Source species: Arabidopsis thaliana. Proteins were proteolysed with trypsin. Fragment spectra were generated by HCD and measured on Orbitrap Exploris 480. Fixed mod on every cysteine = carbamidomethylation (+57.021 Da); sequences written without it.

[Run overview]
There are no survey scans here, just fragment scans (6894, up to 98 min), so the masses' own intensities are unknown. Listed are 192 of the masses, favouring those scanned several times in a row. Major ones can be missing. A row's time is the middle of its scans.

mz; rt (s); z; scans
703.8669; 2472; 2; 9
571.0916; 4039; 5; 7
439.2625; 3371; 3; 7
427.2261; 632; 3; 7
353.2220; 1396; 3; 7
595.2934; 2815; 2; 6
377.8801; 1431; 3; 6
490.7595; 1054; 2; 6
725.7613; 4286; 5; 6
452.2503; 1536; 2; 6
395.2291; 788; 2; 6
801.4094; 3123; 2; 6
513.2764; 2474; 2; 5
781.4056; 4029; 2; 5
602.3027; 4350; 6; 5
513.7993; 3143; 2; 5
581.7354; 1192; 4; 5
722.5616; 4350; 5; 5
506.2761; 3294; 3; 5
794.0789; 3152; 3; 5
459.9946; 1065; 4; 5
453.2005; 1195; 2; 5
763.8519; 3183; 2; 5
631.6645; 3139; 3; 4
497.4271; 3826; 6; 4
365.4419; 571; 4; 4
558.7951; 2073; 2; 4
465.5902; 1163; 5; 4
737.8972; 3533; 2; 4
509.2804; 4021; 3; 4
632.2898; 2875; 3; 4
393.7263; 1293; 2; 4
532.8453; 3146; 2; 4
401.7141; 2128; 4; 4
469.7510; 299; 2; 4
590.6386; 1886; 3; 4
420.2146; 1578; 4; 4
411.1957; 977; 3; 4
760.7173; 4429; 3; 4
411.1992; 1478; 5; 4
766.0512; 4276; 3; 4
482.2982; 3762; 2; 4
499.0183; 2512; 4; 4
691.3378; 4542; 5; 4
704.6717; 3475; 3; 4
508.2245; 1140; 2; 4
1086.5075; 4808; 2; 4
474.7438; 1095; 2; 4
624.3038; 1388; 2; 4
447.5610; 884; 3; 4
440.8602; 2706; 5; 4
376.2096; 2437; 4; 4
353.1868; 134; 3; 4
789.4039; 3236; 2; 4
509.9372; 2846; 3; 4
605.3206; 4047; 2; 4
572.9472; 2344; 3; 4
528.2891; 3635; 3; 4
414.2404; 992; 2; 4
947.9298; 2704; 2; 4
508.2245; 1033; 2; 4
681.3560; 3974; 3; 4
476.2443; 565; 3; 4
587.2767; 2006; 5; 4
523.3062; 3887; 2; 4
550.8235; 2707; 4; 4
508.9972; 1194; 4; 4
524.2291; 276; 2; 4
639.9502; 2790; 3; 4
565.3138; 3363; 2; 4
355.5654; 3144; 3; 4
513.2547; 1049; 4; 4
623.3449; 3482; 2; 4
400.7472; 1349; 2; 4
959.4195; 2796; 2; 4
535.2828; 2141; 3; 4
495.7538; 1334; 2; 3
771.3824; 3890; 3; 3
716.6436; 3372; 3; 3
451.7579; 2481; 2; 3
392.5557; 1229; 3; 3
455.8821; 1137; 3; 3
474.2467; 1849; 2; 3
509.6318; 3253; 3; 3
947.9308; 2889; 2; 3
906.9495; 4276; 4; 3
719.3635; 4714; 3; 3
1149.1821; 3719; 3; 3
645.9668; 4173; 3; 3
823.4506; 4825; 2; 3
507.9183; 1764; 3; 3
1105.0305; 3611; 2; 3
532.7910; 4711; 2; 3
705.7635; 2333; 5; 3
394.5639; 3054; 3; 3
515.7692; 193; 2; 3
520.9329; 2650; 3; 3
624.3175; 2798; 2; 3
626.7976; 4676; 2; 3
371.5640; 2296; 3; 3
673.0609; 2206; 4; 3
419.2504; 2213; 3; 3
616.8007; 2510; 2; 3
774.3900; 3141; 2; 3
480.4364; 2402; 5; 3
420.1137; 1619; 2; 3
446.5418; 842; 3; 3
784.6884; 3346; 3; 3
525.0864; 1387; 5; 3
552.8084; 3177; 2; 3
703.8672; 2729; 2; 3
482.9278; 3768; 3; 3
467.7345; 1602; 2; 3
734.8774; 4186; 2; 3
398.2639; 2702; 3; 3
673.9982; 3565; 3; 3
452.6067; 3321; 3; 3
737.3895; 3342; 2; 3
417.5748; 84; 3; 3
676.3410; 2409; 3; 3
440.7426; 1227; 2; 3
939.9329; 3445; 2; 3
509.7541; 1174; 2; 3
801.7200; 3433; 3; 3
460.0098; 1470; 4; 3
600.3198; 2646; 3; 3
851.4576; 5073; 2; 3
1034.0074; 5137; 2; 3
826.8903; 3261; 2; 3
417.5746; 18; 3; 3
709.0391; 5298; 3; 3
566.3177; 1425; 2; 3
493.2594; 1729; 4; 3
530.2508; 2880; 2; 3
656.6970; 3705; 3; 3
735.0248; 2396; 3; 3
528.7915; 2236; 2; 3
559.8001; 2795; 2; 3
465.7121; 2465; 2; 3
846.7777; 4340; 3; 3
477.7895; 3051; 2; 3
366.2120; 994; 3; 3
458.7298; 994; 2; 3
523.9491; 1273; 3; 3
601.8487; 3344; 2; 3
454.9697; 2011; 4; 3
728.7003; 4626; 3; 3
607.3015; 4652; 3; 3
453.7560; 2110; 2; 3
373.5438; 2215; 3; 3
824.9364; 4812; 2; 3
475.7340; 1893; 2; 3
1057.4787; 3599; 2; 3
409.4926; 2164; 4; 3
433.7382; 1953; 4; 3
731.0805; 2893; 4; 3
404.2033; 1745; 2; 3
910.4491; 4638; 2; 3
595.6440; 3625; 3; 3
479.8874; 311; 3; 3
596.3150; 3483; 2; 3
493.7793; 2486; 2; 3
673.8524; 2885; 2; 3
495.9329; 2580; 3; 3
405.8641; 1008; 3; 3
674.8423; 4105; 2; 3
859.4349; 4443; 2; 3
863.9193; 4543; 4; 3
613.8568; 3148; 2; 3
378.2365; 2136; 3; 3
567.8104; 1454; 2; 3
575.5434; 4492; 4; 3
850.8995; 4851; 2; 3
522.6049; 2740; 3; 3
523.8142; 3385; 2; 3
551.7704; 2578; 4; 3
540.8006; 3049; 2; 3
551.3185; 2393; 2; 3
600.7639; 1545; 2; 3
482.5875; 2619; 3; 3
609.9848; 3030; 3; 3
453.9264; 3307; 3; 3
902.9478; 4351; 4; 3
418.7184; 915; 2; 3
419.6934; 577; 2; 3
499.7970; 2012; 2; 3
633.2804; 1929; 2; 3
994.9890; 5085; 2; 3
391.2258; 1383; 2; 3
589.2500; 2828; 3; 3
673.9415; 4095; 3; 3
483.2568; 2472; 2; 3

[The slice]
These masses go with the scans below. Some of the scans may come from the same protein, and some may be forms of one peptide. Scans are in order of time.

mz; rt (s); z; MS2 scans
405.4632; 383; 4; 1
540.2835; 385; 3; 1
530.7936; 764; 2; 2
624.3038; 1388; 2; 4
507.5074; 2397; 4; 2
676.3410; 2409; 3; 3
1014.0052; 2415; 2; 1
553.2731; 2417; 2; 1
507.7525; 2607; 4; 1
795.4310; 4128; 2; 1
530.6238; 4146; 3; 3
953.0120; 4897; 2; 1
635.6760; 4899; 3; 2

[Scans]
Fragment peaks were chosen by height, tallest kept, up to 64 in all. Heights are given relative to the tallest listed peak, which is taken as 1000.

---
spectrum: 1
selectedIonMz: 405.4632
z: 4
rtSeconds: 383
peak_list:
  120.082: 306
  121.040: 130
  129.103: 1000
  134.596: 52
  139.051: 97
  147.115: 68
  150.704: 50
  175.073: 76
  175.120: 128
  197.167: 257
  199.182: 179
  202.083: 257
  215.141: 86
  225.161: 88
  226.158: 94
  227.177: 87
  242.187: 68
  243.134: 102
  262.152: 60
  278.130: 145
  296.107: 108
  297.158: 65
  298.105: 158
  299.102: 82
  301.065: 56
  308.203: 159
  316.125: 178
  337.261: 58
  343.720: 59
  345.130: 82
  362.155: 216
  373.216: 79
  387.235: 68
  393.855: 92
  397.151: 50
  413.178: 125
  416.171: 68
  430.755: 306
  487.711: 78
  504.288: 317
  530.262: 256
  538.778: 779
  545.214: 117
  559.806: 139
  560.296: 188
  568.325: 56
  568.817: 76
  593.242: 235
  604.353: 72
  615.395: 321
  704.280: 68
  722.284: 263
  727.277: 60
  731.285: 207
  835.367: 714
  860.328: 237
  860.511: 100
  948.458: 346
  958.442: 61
First choice: NSNPAQFSSAPKKSR
Confidence: confident, 99%
Protein: Two-component response regulator-like APRR1 (APRR1, Q9LKL2)
Assignments:
ion	m/z
y5	615.395
y9^2+	504.288
y8^2+	430.755
F immonium	120.082
b2	202.083
b3	316.125
y5^2+	308.203
y10-NH3^2+	559.806
y1	175.120
b4	413.178
y8	860.511
b3-NH3	299.102
y3-NH3	373.216
y7^2+	387.235
int PAQ	297.158
y2	262.152
y6^2+	343.720
y10^2+	568.325

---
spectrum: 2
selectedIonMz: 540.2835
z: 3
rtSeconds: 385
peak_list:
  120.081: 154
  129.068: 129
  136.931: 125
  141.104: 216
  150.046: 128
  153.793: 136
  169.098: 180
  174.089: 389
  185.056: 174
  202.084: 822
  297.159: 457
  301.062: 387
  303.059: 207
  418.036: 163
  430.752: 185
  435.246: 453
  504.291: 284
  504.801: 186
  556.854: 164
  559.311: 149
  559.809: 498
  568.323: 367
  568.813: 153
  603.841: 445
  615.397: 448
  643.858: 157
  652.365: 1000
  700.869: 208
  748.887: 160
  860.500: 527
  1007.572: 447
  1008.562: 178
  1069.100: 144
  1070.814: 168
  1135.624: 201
Same neutral mass as scan 1, in a different charge state and at about the same time. Shared peaks include that scan's b2, y5, y8, y8^2+, y9^2+ and y10^2+.
First choice: NSNPAQFSSAPKKSR
Confidence: confident, 99%
Protein: Two-component response regulator-like APRR1 (APRR1, Q9LKL2)
Assignments:
ion	m/z
y12^2+	652.365
b2	202.084
y8	860.500
y10-NH3^2+	559.809
int PAQ	297.159
y12^3+	435.246
y5	615.397
y9	1007.572
y11^2+	603.841
a2	174.089
y10^2+	568.323
y9^2+	504.291
int PA-CO	141.104
y13-NH3^2+	700.869
y10	1135.624
y8^2+	430.752
int PA	169.098
b2-NH3	185.056
y12-NH3^2+	643.858
F immonium	120.081
y10-H2O^2+	559.311

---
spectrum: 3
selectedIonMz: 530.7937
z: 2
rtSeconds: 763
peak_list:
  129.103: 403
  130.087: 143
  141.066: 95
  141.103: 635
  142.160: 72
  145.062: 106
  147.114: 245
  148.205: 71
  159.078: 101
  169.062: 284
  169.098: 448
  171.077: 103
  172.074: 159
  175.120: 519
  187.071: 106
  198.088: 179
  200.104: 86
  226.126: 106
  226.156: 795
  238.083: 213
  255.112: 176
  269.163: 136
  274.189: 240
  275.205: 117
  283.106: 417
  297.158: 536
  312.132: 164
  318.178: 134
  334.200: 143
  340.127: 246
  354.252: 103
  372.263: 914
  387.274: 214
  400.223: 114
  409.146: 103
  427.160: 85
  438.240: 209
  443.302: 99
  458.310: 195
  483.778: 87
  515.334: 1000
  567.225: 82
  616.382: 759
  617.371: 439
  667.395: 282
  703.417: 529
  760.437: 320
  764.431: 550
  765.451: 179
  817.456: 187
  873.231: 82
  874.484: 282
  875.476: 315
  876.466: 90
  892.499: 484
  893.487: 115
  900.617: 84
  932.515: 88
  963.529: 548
First choice: PAQFSSAPKK
Confidence: confident, 99%
Protein: Two-component response regulator-like APRR1 (APRR1, Q9LKL2)
Assignments:
ion	m/z
y3	372.263
a2	141.103
y7	764.431
y9	963.529
b3	297.158
y8	892.499
b2	169.098
y6	617.371
y1-H2O	129.103
y8-NH3	875.476
y8-H2O	874.484
y1	147.114
y8-NH3^2+	438.240
y1-NH3	130.087
a3	269.163
y2	275.205
y3-H2O	354.252
y4	443.302

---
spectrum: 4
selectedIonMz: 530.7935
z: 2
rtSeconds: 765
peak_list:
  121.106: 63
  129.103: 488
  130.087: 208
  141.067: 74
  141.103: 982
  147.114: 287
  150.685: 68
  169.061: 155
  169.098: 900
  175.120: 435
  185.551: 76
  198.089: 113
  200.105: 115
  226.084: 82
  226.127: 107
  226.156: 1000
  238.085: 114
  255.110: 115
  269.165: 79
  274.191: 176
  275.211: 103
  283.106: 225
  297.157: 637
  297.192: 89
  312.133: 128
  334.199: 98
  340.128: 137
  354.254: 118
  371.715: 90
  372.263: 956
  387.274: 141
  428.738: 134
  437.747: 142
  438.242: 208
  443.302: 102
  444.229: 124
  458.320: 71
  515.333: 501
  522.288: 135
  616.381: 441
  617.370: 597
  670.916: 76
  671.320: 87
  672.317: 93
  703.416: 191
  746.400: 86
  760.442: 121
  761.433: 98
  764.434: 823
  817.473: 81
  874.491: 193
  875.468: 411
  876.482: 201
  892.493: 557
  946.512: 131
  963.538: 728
The same precursor as scan 3 and at about the same time. Recurring here: scan 3's y1, y2, y3, y4, y6, y7, y8 and y9.
First choice: PAQFSSAPKK
Confidence: confident, 99%
Protein: Two-component response regulator-like APRR1 (APRR1, Q9LKL2)
Assignments:
ion	m/z
int PK	226.156
a2	141.103
y3	372.263
b2	169.098
y7	764.434
y9	963.538
b3	297.157
y6	617.370
y8	892.493
y1-H2O	129.103
y8-NH3	875.468
y1	147.114
y8-NH3^2+	438.242
y1-NH3	130.087
y8-H2O	874.491
y8-H2O^2+	437.747
p-NH3^2+	522.288
y9-NH3	946.512
b4	444.229
y3-H2O	354.254
int AQ	200.105
y2	275.211
y4	443.302
b7-NH3	672.317
int APK	297.192
b7-H2O	671.320
a3	269.165

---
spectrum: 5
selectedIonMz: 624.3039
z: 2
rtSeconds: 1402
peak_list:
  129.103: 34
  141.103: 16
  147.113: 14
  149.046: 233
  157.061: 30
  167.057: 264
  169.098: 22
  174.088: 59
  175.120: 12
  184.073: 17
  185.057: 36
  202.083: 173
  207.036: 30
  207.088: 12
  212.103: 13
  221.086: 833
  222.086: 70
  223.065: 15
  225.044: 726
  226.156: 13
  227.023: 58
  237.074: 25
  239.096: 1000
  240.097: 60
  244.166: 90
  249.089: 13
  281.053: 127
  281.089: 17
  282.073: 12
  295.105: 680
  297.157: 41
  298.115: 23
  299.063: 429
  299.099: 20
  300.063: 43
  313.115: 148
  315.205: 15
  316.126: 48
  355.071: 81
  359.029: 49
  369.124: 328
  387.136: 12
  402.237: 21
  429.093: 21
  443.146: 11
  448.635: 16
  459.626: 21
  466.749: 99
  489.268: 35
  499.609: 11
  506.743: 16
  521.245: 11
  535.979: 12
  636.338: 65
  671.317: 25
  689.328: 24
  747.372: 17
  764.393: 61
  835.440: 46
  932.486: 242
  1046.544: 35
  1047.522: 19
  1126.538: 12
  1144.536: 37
Against scan 1, the neutral mass is about 371.23 Da lighter. Shared peaks include scan 1's b2 and b3. Moved by the same mass: scan 1's y5 to 244.166 (y2 here).
First choice: NSNPAQFSSAPK
Confidence: confident, 99%
Protein: Two-component response regulator-like APRR1 (APRR1, Q9LKL2)
Assignments:
ion	m/z
y9	932.486
b2	202.083
y9^2+	466.749
y2	244.166
y6	636.338
y7	764.393
a2	174.088
b3	316.126
y8	835.440
b2-NH3	185.057
y5	489.268
y10	1046.544
y1-H2O	129.103
b3-H2O	298.115
y4	402.237
b3-NH3	299.099
y7-NH3	747.372
b2-H2O	184.073
y3	315.205
y1	147.113
y2-H2O	226.156

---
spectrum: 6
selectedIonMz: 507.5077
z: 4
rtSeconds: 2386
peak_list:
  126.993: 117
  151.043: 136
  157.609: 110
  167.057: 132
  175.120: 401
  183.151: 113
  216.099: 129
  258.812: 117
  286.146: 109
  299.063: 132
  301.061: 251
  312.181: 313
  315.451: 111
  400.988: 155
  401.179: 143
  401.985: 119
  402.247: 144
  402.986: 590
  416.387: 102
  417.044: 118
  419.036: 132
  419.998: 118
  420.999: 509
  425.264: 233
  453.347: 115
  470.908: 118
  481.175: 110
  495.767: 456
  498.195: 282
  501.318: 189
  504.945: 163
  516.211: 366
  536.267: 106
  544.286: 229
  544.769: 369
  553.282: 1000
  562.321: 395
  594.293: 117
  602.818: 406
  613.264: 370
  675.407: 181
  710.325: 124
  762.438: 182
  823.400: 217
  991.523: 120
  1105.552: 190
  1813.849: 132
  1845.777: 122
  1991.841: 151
First choice: TNGQDPPLVDGNGSLHLHR
Confidence: confident, 99%
Protein: Two-component response regulator-like APRR1 (APRR1, Q9LKL2)
Assignments:
ion	m/z
y10^2+	553.282
y9^2+	495.767
y11^2+	602.818
y1	175.120
y4	562.321
b6	613.264
y10-NH3^2+	544.769
b5	516.211
y2	312.181
b5-H2O	498.195
y3	425.264
b8	823.400
y10	1105.552
y6	762.438
y5	675.407
b4	401.179
b2	216.099

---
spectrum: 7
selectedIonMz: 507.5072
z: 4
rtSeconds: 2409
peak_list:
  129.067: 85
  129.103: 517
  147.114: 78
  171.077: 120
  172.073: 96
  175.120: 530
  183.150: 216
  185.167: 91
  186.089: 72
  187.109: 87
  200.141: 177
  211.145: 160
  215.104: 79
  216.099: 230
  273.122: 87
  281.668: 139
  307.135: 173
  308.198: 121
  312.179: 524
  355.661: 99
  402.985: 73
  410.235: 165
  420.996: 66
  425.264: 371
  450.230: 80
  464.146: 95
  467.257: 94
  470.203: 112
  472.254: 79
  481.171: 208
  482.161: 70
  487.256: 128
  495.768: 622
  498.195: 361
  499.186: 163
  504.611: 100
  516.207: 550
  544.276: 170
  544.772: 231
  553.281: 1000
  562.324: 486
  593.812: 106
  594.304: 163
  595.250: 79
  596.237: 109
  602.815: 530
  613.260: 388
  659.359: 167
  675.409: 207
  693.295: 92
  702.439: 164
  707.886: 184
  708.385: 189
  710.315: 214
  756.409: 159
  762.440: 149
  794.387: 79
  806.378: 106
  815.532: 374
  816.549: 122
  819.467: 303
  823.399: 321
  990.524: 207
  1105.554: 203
Same precursor as scan 6 and at about the same time. Shared peaks include scan 6's y3, y4, y5, y6, y9^2+, y10, y10^2+ and y11^2+.
First choice: TNGQDPPLVDGNGSLHLHR
Confidence: confident, 99%
Protein: Two-component response regulator-like APRR1 (APRR1, Q9LKL2)
Assignments:
ion	m/z
y10^2+	553.281
y9^2+	495.768
b5	516.207
y1	175.120
y11^2+	602.815
y2	312.179
y4	562.324
b6	613.260
y3	425.264
b5-H2O	498.195
b8	823.399
y7	819.467
y10-NH3^2+	544.772
b2	216.099
int PL-CO	183.150
b7	710.315
y9	990.524
y5	675.409
y10	1105.554
y13^2+ 13C	708.385
y13^2+	707.886
y10-H2O^2+	544.276
y12^2+	659.359
y7^2+	410.235
y11-NH3^2+	594.304
b5-NH3	499.186
int PL	211.145
y14^2+	756.409
y6	762.440
y4^2+	281.668
y9-NH3^2+	487.256
int PPL	308.198
b6-NH3	596.237
y11-H2O^2+	593.812
b8-NH3	806.378
y14^3+	504.611
int NG	172.073
y8^2+	467.257
int VD-CO	187.109
b3	273.122
b6-H2O	595.250
int VD	215.104
int GQ	186.089

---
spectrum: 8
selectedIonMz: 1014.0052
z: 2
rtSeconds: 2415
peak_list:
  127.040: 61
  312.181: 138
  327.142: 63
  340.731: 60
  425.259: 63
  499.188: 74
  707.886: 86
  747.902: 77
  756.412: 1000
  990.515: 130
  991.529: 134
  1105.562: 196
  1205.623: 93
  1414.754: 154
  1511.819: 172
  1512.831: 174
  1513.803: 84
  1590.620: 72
Same neutral mass as scan 7, at another charge and at about the same time. Shared peaks include scan 7's y2, y3, y9, y10, y13^2+ and y14^2+.
First choice: TNGQDPPLVDGNGSLHLHR
Confidence: fairly confident, 90%
Protein: Two-component response regulator-like APRR1 (APRR1, Q9LKL2)
Assignments:
ion	m/z
y14^2+	756.412
y10	1105.562
y14 13C	1512.831
y14	1511.819
y13	1414.754
y2	312.181
y9	990.515
y13^2+	707.886
y14-NH3^2+	747.902
b5-NH3	499.188
y3	425.259

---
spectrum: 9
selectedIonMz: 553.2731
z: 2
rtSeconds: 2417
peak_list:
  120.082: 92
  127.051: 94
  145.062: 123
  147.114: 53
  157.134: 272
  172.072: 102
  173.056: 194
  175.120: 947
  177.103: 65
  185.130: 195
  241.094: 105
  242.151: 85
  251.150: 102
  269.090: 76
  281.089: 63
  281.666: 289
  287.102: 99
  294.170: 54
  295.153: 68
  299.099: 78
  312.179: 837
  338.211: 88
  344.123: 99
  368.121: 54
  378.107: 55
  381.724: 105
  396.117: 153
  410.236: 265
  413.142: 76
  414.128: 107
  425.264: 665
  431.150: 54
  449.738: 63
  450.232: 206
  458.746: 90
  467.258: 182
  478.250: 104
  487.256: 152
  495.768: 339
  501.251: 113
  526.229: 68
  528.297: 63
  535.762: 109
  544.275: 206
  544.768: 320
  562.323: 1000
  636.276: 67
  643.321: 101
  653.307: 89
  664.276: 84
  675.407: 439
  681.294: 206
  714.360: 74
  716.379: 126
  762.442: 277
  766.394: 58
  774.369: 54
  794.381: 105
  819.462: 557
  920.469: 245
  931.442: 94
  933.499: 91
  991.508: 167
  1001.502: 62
Against scan 7, the neutral mass is about 921.47 Da lighter. Shared peaks include that scan's y3, y4, y5, y6, y7, y7^2+, y8^2+ and y9^2+.
First choice: DGNGSLHLHR
Confidence: fairly confident, 90%
Protein: Two-component response regulator-like APRR1 (APRR1, Q9LKL2)
Assignments:
ion	m/z
y4	562.323
y1	175.120
y2	312.179
y3	425.264
y7	819.462
y5	675.407
y9^2+	495.768
p-NH3^2+	544.768
y6	762.442
y7^2+	410.236
p-H2O^2+	544.275
b7	681.294
b2	173.056
y8^2+	467.258
y9-NH3^2+	487.256
a2	145.062
b5-NH3	414.128
b8	794.381
y6^2+	381.724
int LH	251.150
int GN	172.072
b3	287.102
b4	344.123
b9	931.442
y8	933.499
y8-NH3^2+	458.746
a7	653.307
y5^2+	338.211
b7-NH3	664.276
b5-H2O	413.142
b3-H2O	269.090
y2-NH3	295.153
b6-H2O	526.229
y2-H2O	294.170
b5	431.150

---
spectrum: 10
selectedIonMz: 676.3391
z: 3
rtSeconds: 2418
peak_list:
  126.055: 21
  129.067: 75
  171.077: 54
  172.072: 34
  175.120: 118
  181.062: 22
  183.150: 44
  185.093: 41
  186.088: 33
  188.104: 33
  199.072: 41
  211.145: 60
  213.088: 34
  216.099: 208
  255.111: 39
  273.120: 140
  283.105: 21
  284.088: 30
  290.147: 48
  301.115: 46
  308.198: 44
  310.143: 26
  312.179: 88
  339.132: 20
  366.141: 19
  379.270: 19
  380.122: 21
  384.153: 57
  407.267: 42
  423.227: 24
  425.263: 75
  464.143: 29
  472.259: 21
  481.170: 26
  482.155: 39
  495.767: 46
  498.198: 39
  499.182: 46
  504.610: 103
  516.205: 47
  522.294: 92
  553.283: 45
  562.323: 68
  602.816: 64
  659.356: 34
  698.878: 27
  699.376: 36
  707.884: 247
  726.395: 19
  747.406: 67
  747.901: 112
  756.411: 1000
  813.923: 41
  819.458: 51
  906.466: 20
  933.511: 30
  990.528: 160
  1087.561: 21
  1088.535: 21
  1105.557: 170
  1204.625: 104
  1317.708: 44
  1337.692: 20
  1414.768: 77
Same neutral mass as scan 8, in a different charge state and at about the same time. Shared peaks include that scan's y2, y3, y9, y10, y13, y13^2+ and y14^2+.
First choice: TNGQDPPLVDGNGSLHLHR
Confidence: confident, 99%
Protein: Two-component response regulator-like APRR1 (APRR1, Q9LKL2)
Assignments:
ion	m/z
y14^2+	756.411
y13^2+	707.884
b2	216.099
y10	1105.557
y9	990.528
b3	273.120
y1	175.120
y14-NH3^2+	747.901
y11	1204.625
int PPLVD	522.294
y2	312.179
y13	1414.768
y3	425.263
y4	562.323
y14-H2O^2+	747.406
y11^2+	602.816
int PL	211.145
b4-NH3	384.153
y7	819.458
b5	516.205
b5-NH3	499.182
int GQD	301.115
y9^2+	495.767
y10^2+	553.283
y12	1317.708
int PPL	308.198
int PL-CO	183.150
int PPLV	407.267
int DP-CO	185.093
b2-NH3	199.072
y15^2+	813.923
b5-H2O	498.198
b3-H2O	255.111
y13-NH3^2+	699.376
int NG	172.072
int DP	213.088
y12^2+	659.356
int GQ	186.088
a2	188.104
y8	933.511
y13-H2O^2+	698.878
int DPP	310.143
int DPPL	423.227
y10-NH3	1088.535
y17^2+	906.466

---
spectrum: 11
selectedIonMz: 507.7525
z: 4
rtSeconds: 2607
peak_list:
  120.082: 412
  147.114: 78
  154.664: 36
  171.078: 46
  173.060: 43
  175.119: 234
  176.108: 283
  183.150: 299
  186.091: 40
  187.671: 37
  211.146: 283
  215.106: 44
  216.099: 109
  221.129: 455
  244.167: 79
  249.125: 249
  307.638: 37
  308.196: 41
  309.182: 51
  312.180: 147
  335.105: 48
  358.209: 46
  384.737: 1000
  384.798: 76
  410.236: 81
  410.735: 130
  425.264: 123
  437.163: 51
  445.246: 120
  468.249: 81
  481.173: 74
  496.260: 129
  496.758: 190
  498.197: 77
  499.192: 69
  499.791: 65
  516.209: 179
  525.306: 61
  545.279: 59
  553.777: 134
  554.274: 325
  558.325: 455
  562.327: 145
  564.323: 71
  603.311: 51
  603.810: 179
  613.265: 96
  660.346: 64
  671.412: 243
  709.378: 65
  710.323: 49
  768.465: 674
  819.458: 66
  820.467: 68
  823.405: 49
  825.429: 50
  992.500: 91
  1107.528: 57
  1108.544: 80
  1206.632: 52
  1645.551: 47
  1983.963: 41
Relative to scan 6, the neutral mass is about 0.98 Da heavier. Recurring here: that scan's b2, b5, b6, b8, y1, y2, y3 and y4. Moved by the same mass, divided by the ion's charge: scan 6's y9^2+ to 496.260, y10^2+ to 553.777, y11^2+ to 603.311.
First choice: TNGQDPPLVDGN[+0.9840]GSLHLHR
Confidence: fairly confident, 95%
Protein: Two-component response regulator-like APRR1 (APRR1, Q9LKL2)
Assignments:
ion	m/z
y1	175.119
b5	516.209
y2	312.180
y4	562.327
y10^2+	553.777
y9^2+	496.260
y3	425.264
b2	216.099
b6	613.265
y7^2+	410.236
b5-H2O	498.197
b5-NH3	499.192
y7 13C	820.467
y7	819.458
y11^2+	603.311
b8	823.405
b7	710.323

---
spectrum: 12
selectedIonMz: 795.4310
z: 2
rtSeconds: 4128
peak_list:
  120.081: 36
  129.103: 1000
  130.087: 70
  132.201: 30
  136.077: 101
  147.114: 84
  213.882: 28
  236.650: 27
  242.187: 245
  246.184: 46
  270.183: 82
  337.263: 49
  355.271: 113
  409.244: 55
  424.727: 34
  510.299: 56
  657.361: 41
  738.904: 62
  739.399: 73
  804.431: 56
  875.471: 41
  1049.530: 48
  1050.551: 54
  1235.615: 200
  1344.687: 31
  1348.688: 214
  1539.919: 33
First choice: LKIGESSAFFTYVK
Confidence: confident, 99%
Protein: Two-component response regulator-like APRR1 (APRR1, Q9LKL2)
Assignments:
ion	m/z
y1-H2O	129.103
b2	242.187
y12	1348.688
y11	1235.615
b3	355.271
Y immonium	136.077
y1	147.114
y13^2+ 13C	739.399
y1-NH3	130.087
y13^2+	738.904
y4	510.299
y6	804.431
y3	409.244
b3-H2O	337.263
y9	1049.530
y2	246.184
y7	875.471
y5	657.361
F immonium	120.081
b12	1344.687

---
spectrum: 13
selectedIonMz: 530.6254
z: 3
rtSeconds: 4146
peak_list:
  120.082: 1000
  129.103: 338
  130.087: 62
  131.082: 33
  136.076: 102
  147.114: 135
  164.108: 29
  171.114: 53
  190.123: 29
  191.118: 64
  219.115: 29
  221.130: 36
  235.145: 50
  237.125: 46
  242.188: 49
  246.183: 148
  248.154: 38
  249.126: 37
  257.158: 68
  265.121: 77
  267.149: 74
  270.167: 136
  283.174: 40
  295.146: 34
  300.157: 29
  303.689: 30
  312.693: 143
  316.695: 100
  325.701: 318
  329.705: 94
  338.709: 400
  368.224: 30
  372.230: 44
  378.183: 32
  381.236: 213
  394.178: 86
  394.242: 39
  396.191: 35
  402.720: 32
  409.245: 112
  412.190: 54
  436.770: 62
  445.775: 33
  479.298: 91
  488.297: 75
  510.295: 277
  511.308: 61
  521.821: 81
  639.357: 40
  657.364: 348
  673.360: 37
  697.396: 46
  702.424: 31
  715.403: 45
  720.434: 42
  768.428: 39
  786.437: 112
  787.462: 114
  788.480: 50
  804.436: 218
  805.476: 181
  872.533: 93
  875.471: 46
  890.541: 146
Same neutral mass as scan 12, at another charge and at about the same time. The peaks in common include that scan's b2, y1, y2, y3, y4, y5, y6 and y7.
First choice: LKIGESSAFFTYVK
Confidence: confident, 99%
Protein: Two-component response regulator-like APRR1 (APRR1, Q9LKL2)
Assignments:
ion	m/z
F immonium	120.082
y5	657.364
y1-H2O	129.103
y4	510.295
y6	804.436
y2	246.183
y1	147.114
b8	786.437
y3	409.245
Y immonium	136.076
int FTY-H2O	394.178
int TY	265.121
int FF-CO	267.149
int AF-CO	191.118
y1-NH3	130.087
int FTY	412.190
int IG	171.114
b2	242.188
int TY-CO	237.125
b7-H2O	697.396
y7	875.471
b7	715.403
y5-H2O	639.357
b8-H2O	768.428
int FT	249.126
int FT-CO	221.130
int FFT	396.191
int FF	295.146
y6^2+	402.720
int FFT-H2O	378.183
int AF	219.115
int IGE	300.157

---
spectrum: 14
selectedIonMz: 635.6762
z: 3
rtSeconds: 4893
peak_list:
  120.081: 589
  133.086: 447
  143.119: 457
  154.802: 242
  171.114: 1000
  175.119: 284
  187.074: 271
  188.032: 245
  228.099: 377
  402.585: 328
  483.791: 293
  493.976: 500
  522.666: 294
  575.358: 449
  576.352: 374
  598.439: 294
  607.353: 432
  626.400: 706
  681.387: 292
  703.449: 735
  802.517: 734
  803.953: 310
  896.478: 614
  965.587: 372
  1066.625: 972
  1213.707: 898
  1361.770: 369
First choice: IGESSAFFTYVKSTVLR
Confidence: confident, 99%
Protein: Two-component response regulator-like APRR1 (APRR1, Q9LKL2)
Assignments:
ion	m/z
b2	171.114
y9	1066.625
y10	1213.707
y6	703.449
y7	802.517
y16^2+	896.478
F immonium	120.081
a2	143.119
y5	575.358
y10^2+	607.353
y8	965.587
y1	175.119
int GE	187.074

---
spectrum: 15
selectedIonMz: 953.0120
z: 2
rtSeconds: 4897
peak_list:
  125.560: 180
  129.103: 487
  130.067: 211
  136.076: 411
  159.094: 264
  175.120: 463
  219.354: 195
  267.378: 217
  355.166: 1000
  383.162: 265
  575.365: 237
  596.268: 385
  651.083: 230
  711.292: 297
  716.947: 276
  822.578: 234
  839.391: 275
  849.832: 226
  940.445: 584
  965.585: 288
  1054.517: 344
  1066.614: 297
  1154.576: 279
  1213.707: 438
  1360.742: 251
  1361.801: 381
Same neutral mass as scan 14, in a different charge state and at about the same time. Recurring here: scan 14's y1, y8, y9 and y10.
First choice: IGESSAFFTYVKSTVLR
Confidence: fairly confident, 90%
Protein: Two-component response regulator-like APRR1 (APRR1, Q9LKL2)
Assignments:
ion	m/z
b9	940.445
y1	175.120
y10	1213.707
Y immonium	136.076
y9	1066.614
y8	965.585
b8	839.391
y11	1360.742

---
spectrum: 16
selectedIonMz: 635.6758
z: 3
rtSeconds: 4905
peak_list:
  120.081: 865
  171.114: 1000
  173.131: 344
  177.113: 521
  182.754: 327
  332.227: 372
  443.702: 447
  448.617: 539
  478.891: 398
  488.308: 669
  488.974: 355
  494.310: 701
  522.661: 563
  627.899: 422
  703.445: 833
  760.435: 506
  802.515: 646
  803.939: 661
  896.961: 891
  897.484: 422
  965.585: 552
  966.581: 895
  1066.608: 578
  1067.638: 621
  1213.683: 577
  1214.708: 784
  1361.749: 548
The same precursor as scan 14 and at about the same time. The peaks in common include scan 14's b2, y6, y7, y8, y9 and y10.
First choice: IGESSAFFTYVKSTVLR
Confidence: fairly confident, 90%
Protein: Two-component response regulator-like APRR1 (APRR1, Q9LKL2)
Assignments:
ion	m/z
b2	171.114
F immonium	120.081
y6	703.445
y7	802.515
y9	1066.608
y10	1213.683
y8	965.585

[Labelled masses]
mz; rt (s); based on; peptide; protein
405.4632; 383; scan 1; NSNPAQFSSAPKKSR; APRR1
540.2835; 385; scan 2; NSNPAQFSSAPKKSR; APRR1
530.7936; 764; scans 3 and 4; PAQFSSAPKK; APRR1
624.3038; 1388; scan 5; NSNPAQFSSAPK; APRR1
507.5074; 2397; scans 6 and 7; TNGQDPPLVDGNGSLHLHR; APRR1
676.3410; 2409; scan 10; TNGQDPPLVDGNGSLHLHR; APRR1
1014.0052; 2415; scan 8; TNGQDPPLVDGNGSLHLHR; APRR1
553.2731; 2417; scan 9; DGNGSLHLHR; APRR1
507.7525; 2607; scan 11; TNGQDPPLVDGN[+0.9840]GSLHLHR; APRR1
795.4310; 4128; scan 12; LKIGESSAFFTYVK; APRR1
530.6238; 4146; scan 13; LKIGESSAFFTYVK; APRR1
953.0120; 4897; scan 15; IGESSAFFTYVKSTVLR; APRR1
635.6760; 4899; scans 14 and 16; IGESSAFFTYVKSTVLR; APRR1

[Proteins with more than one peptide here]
- Scans 1, 2, 3, 4, 5, 6, 7, 8, 9, 10, 11, 12, 13, 14, 15 and 16: 7 peptides of Two-component response regulator-like APRR1 (APRR1, Q9LKL2). These scans cover residues 247-299 of its 618 residues.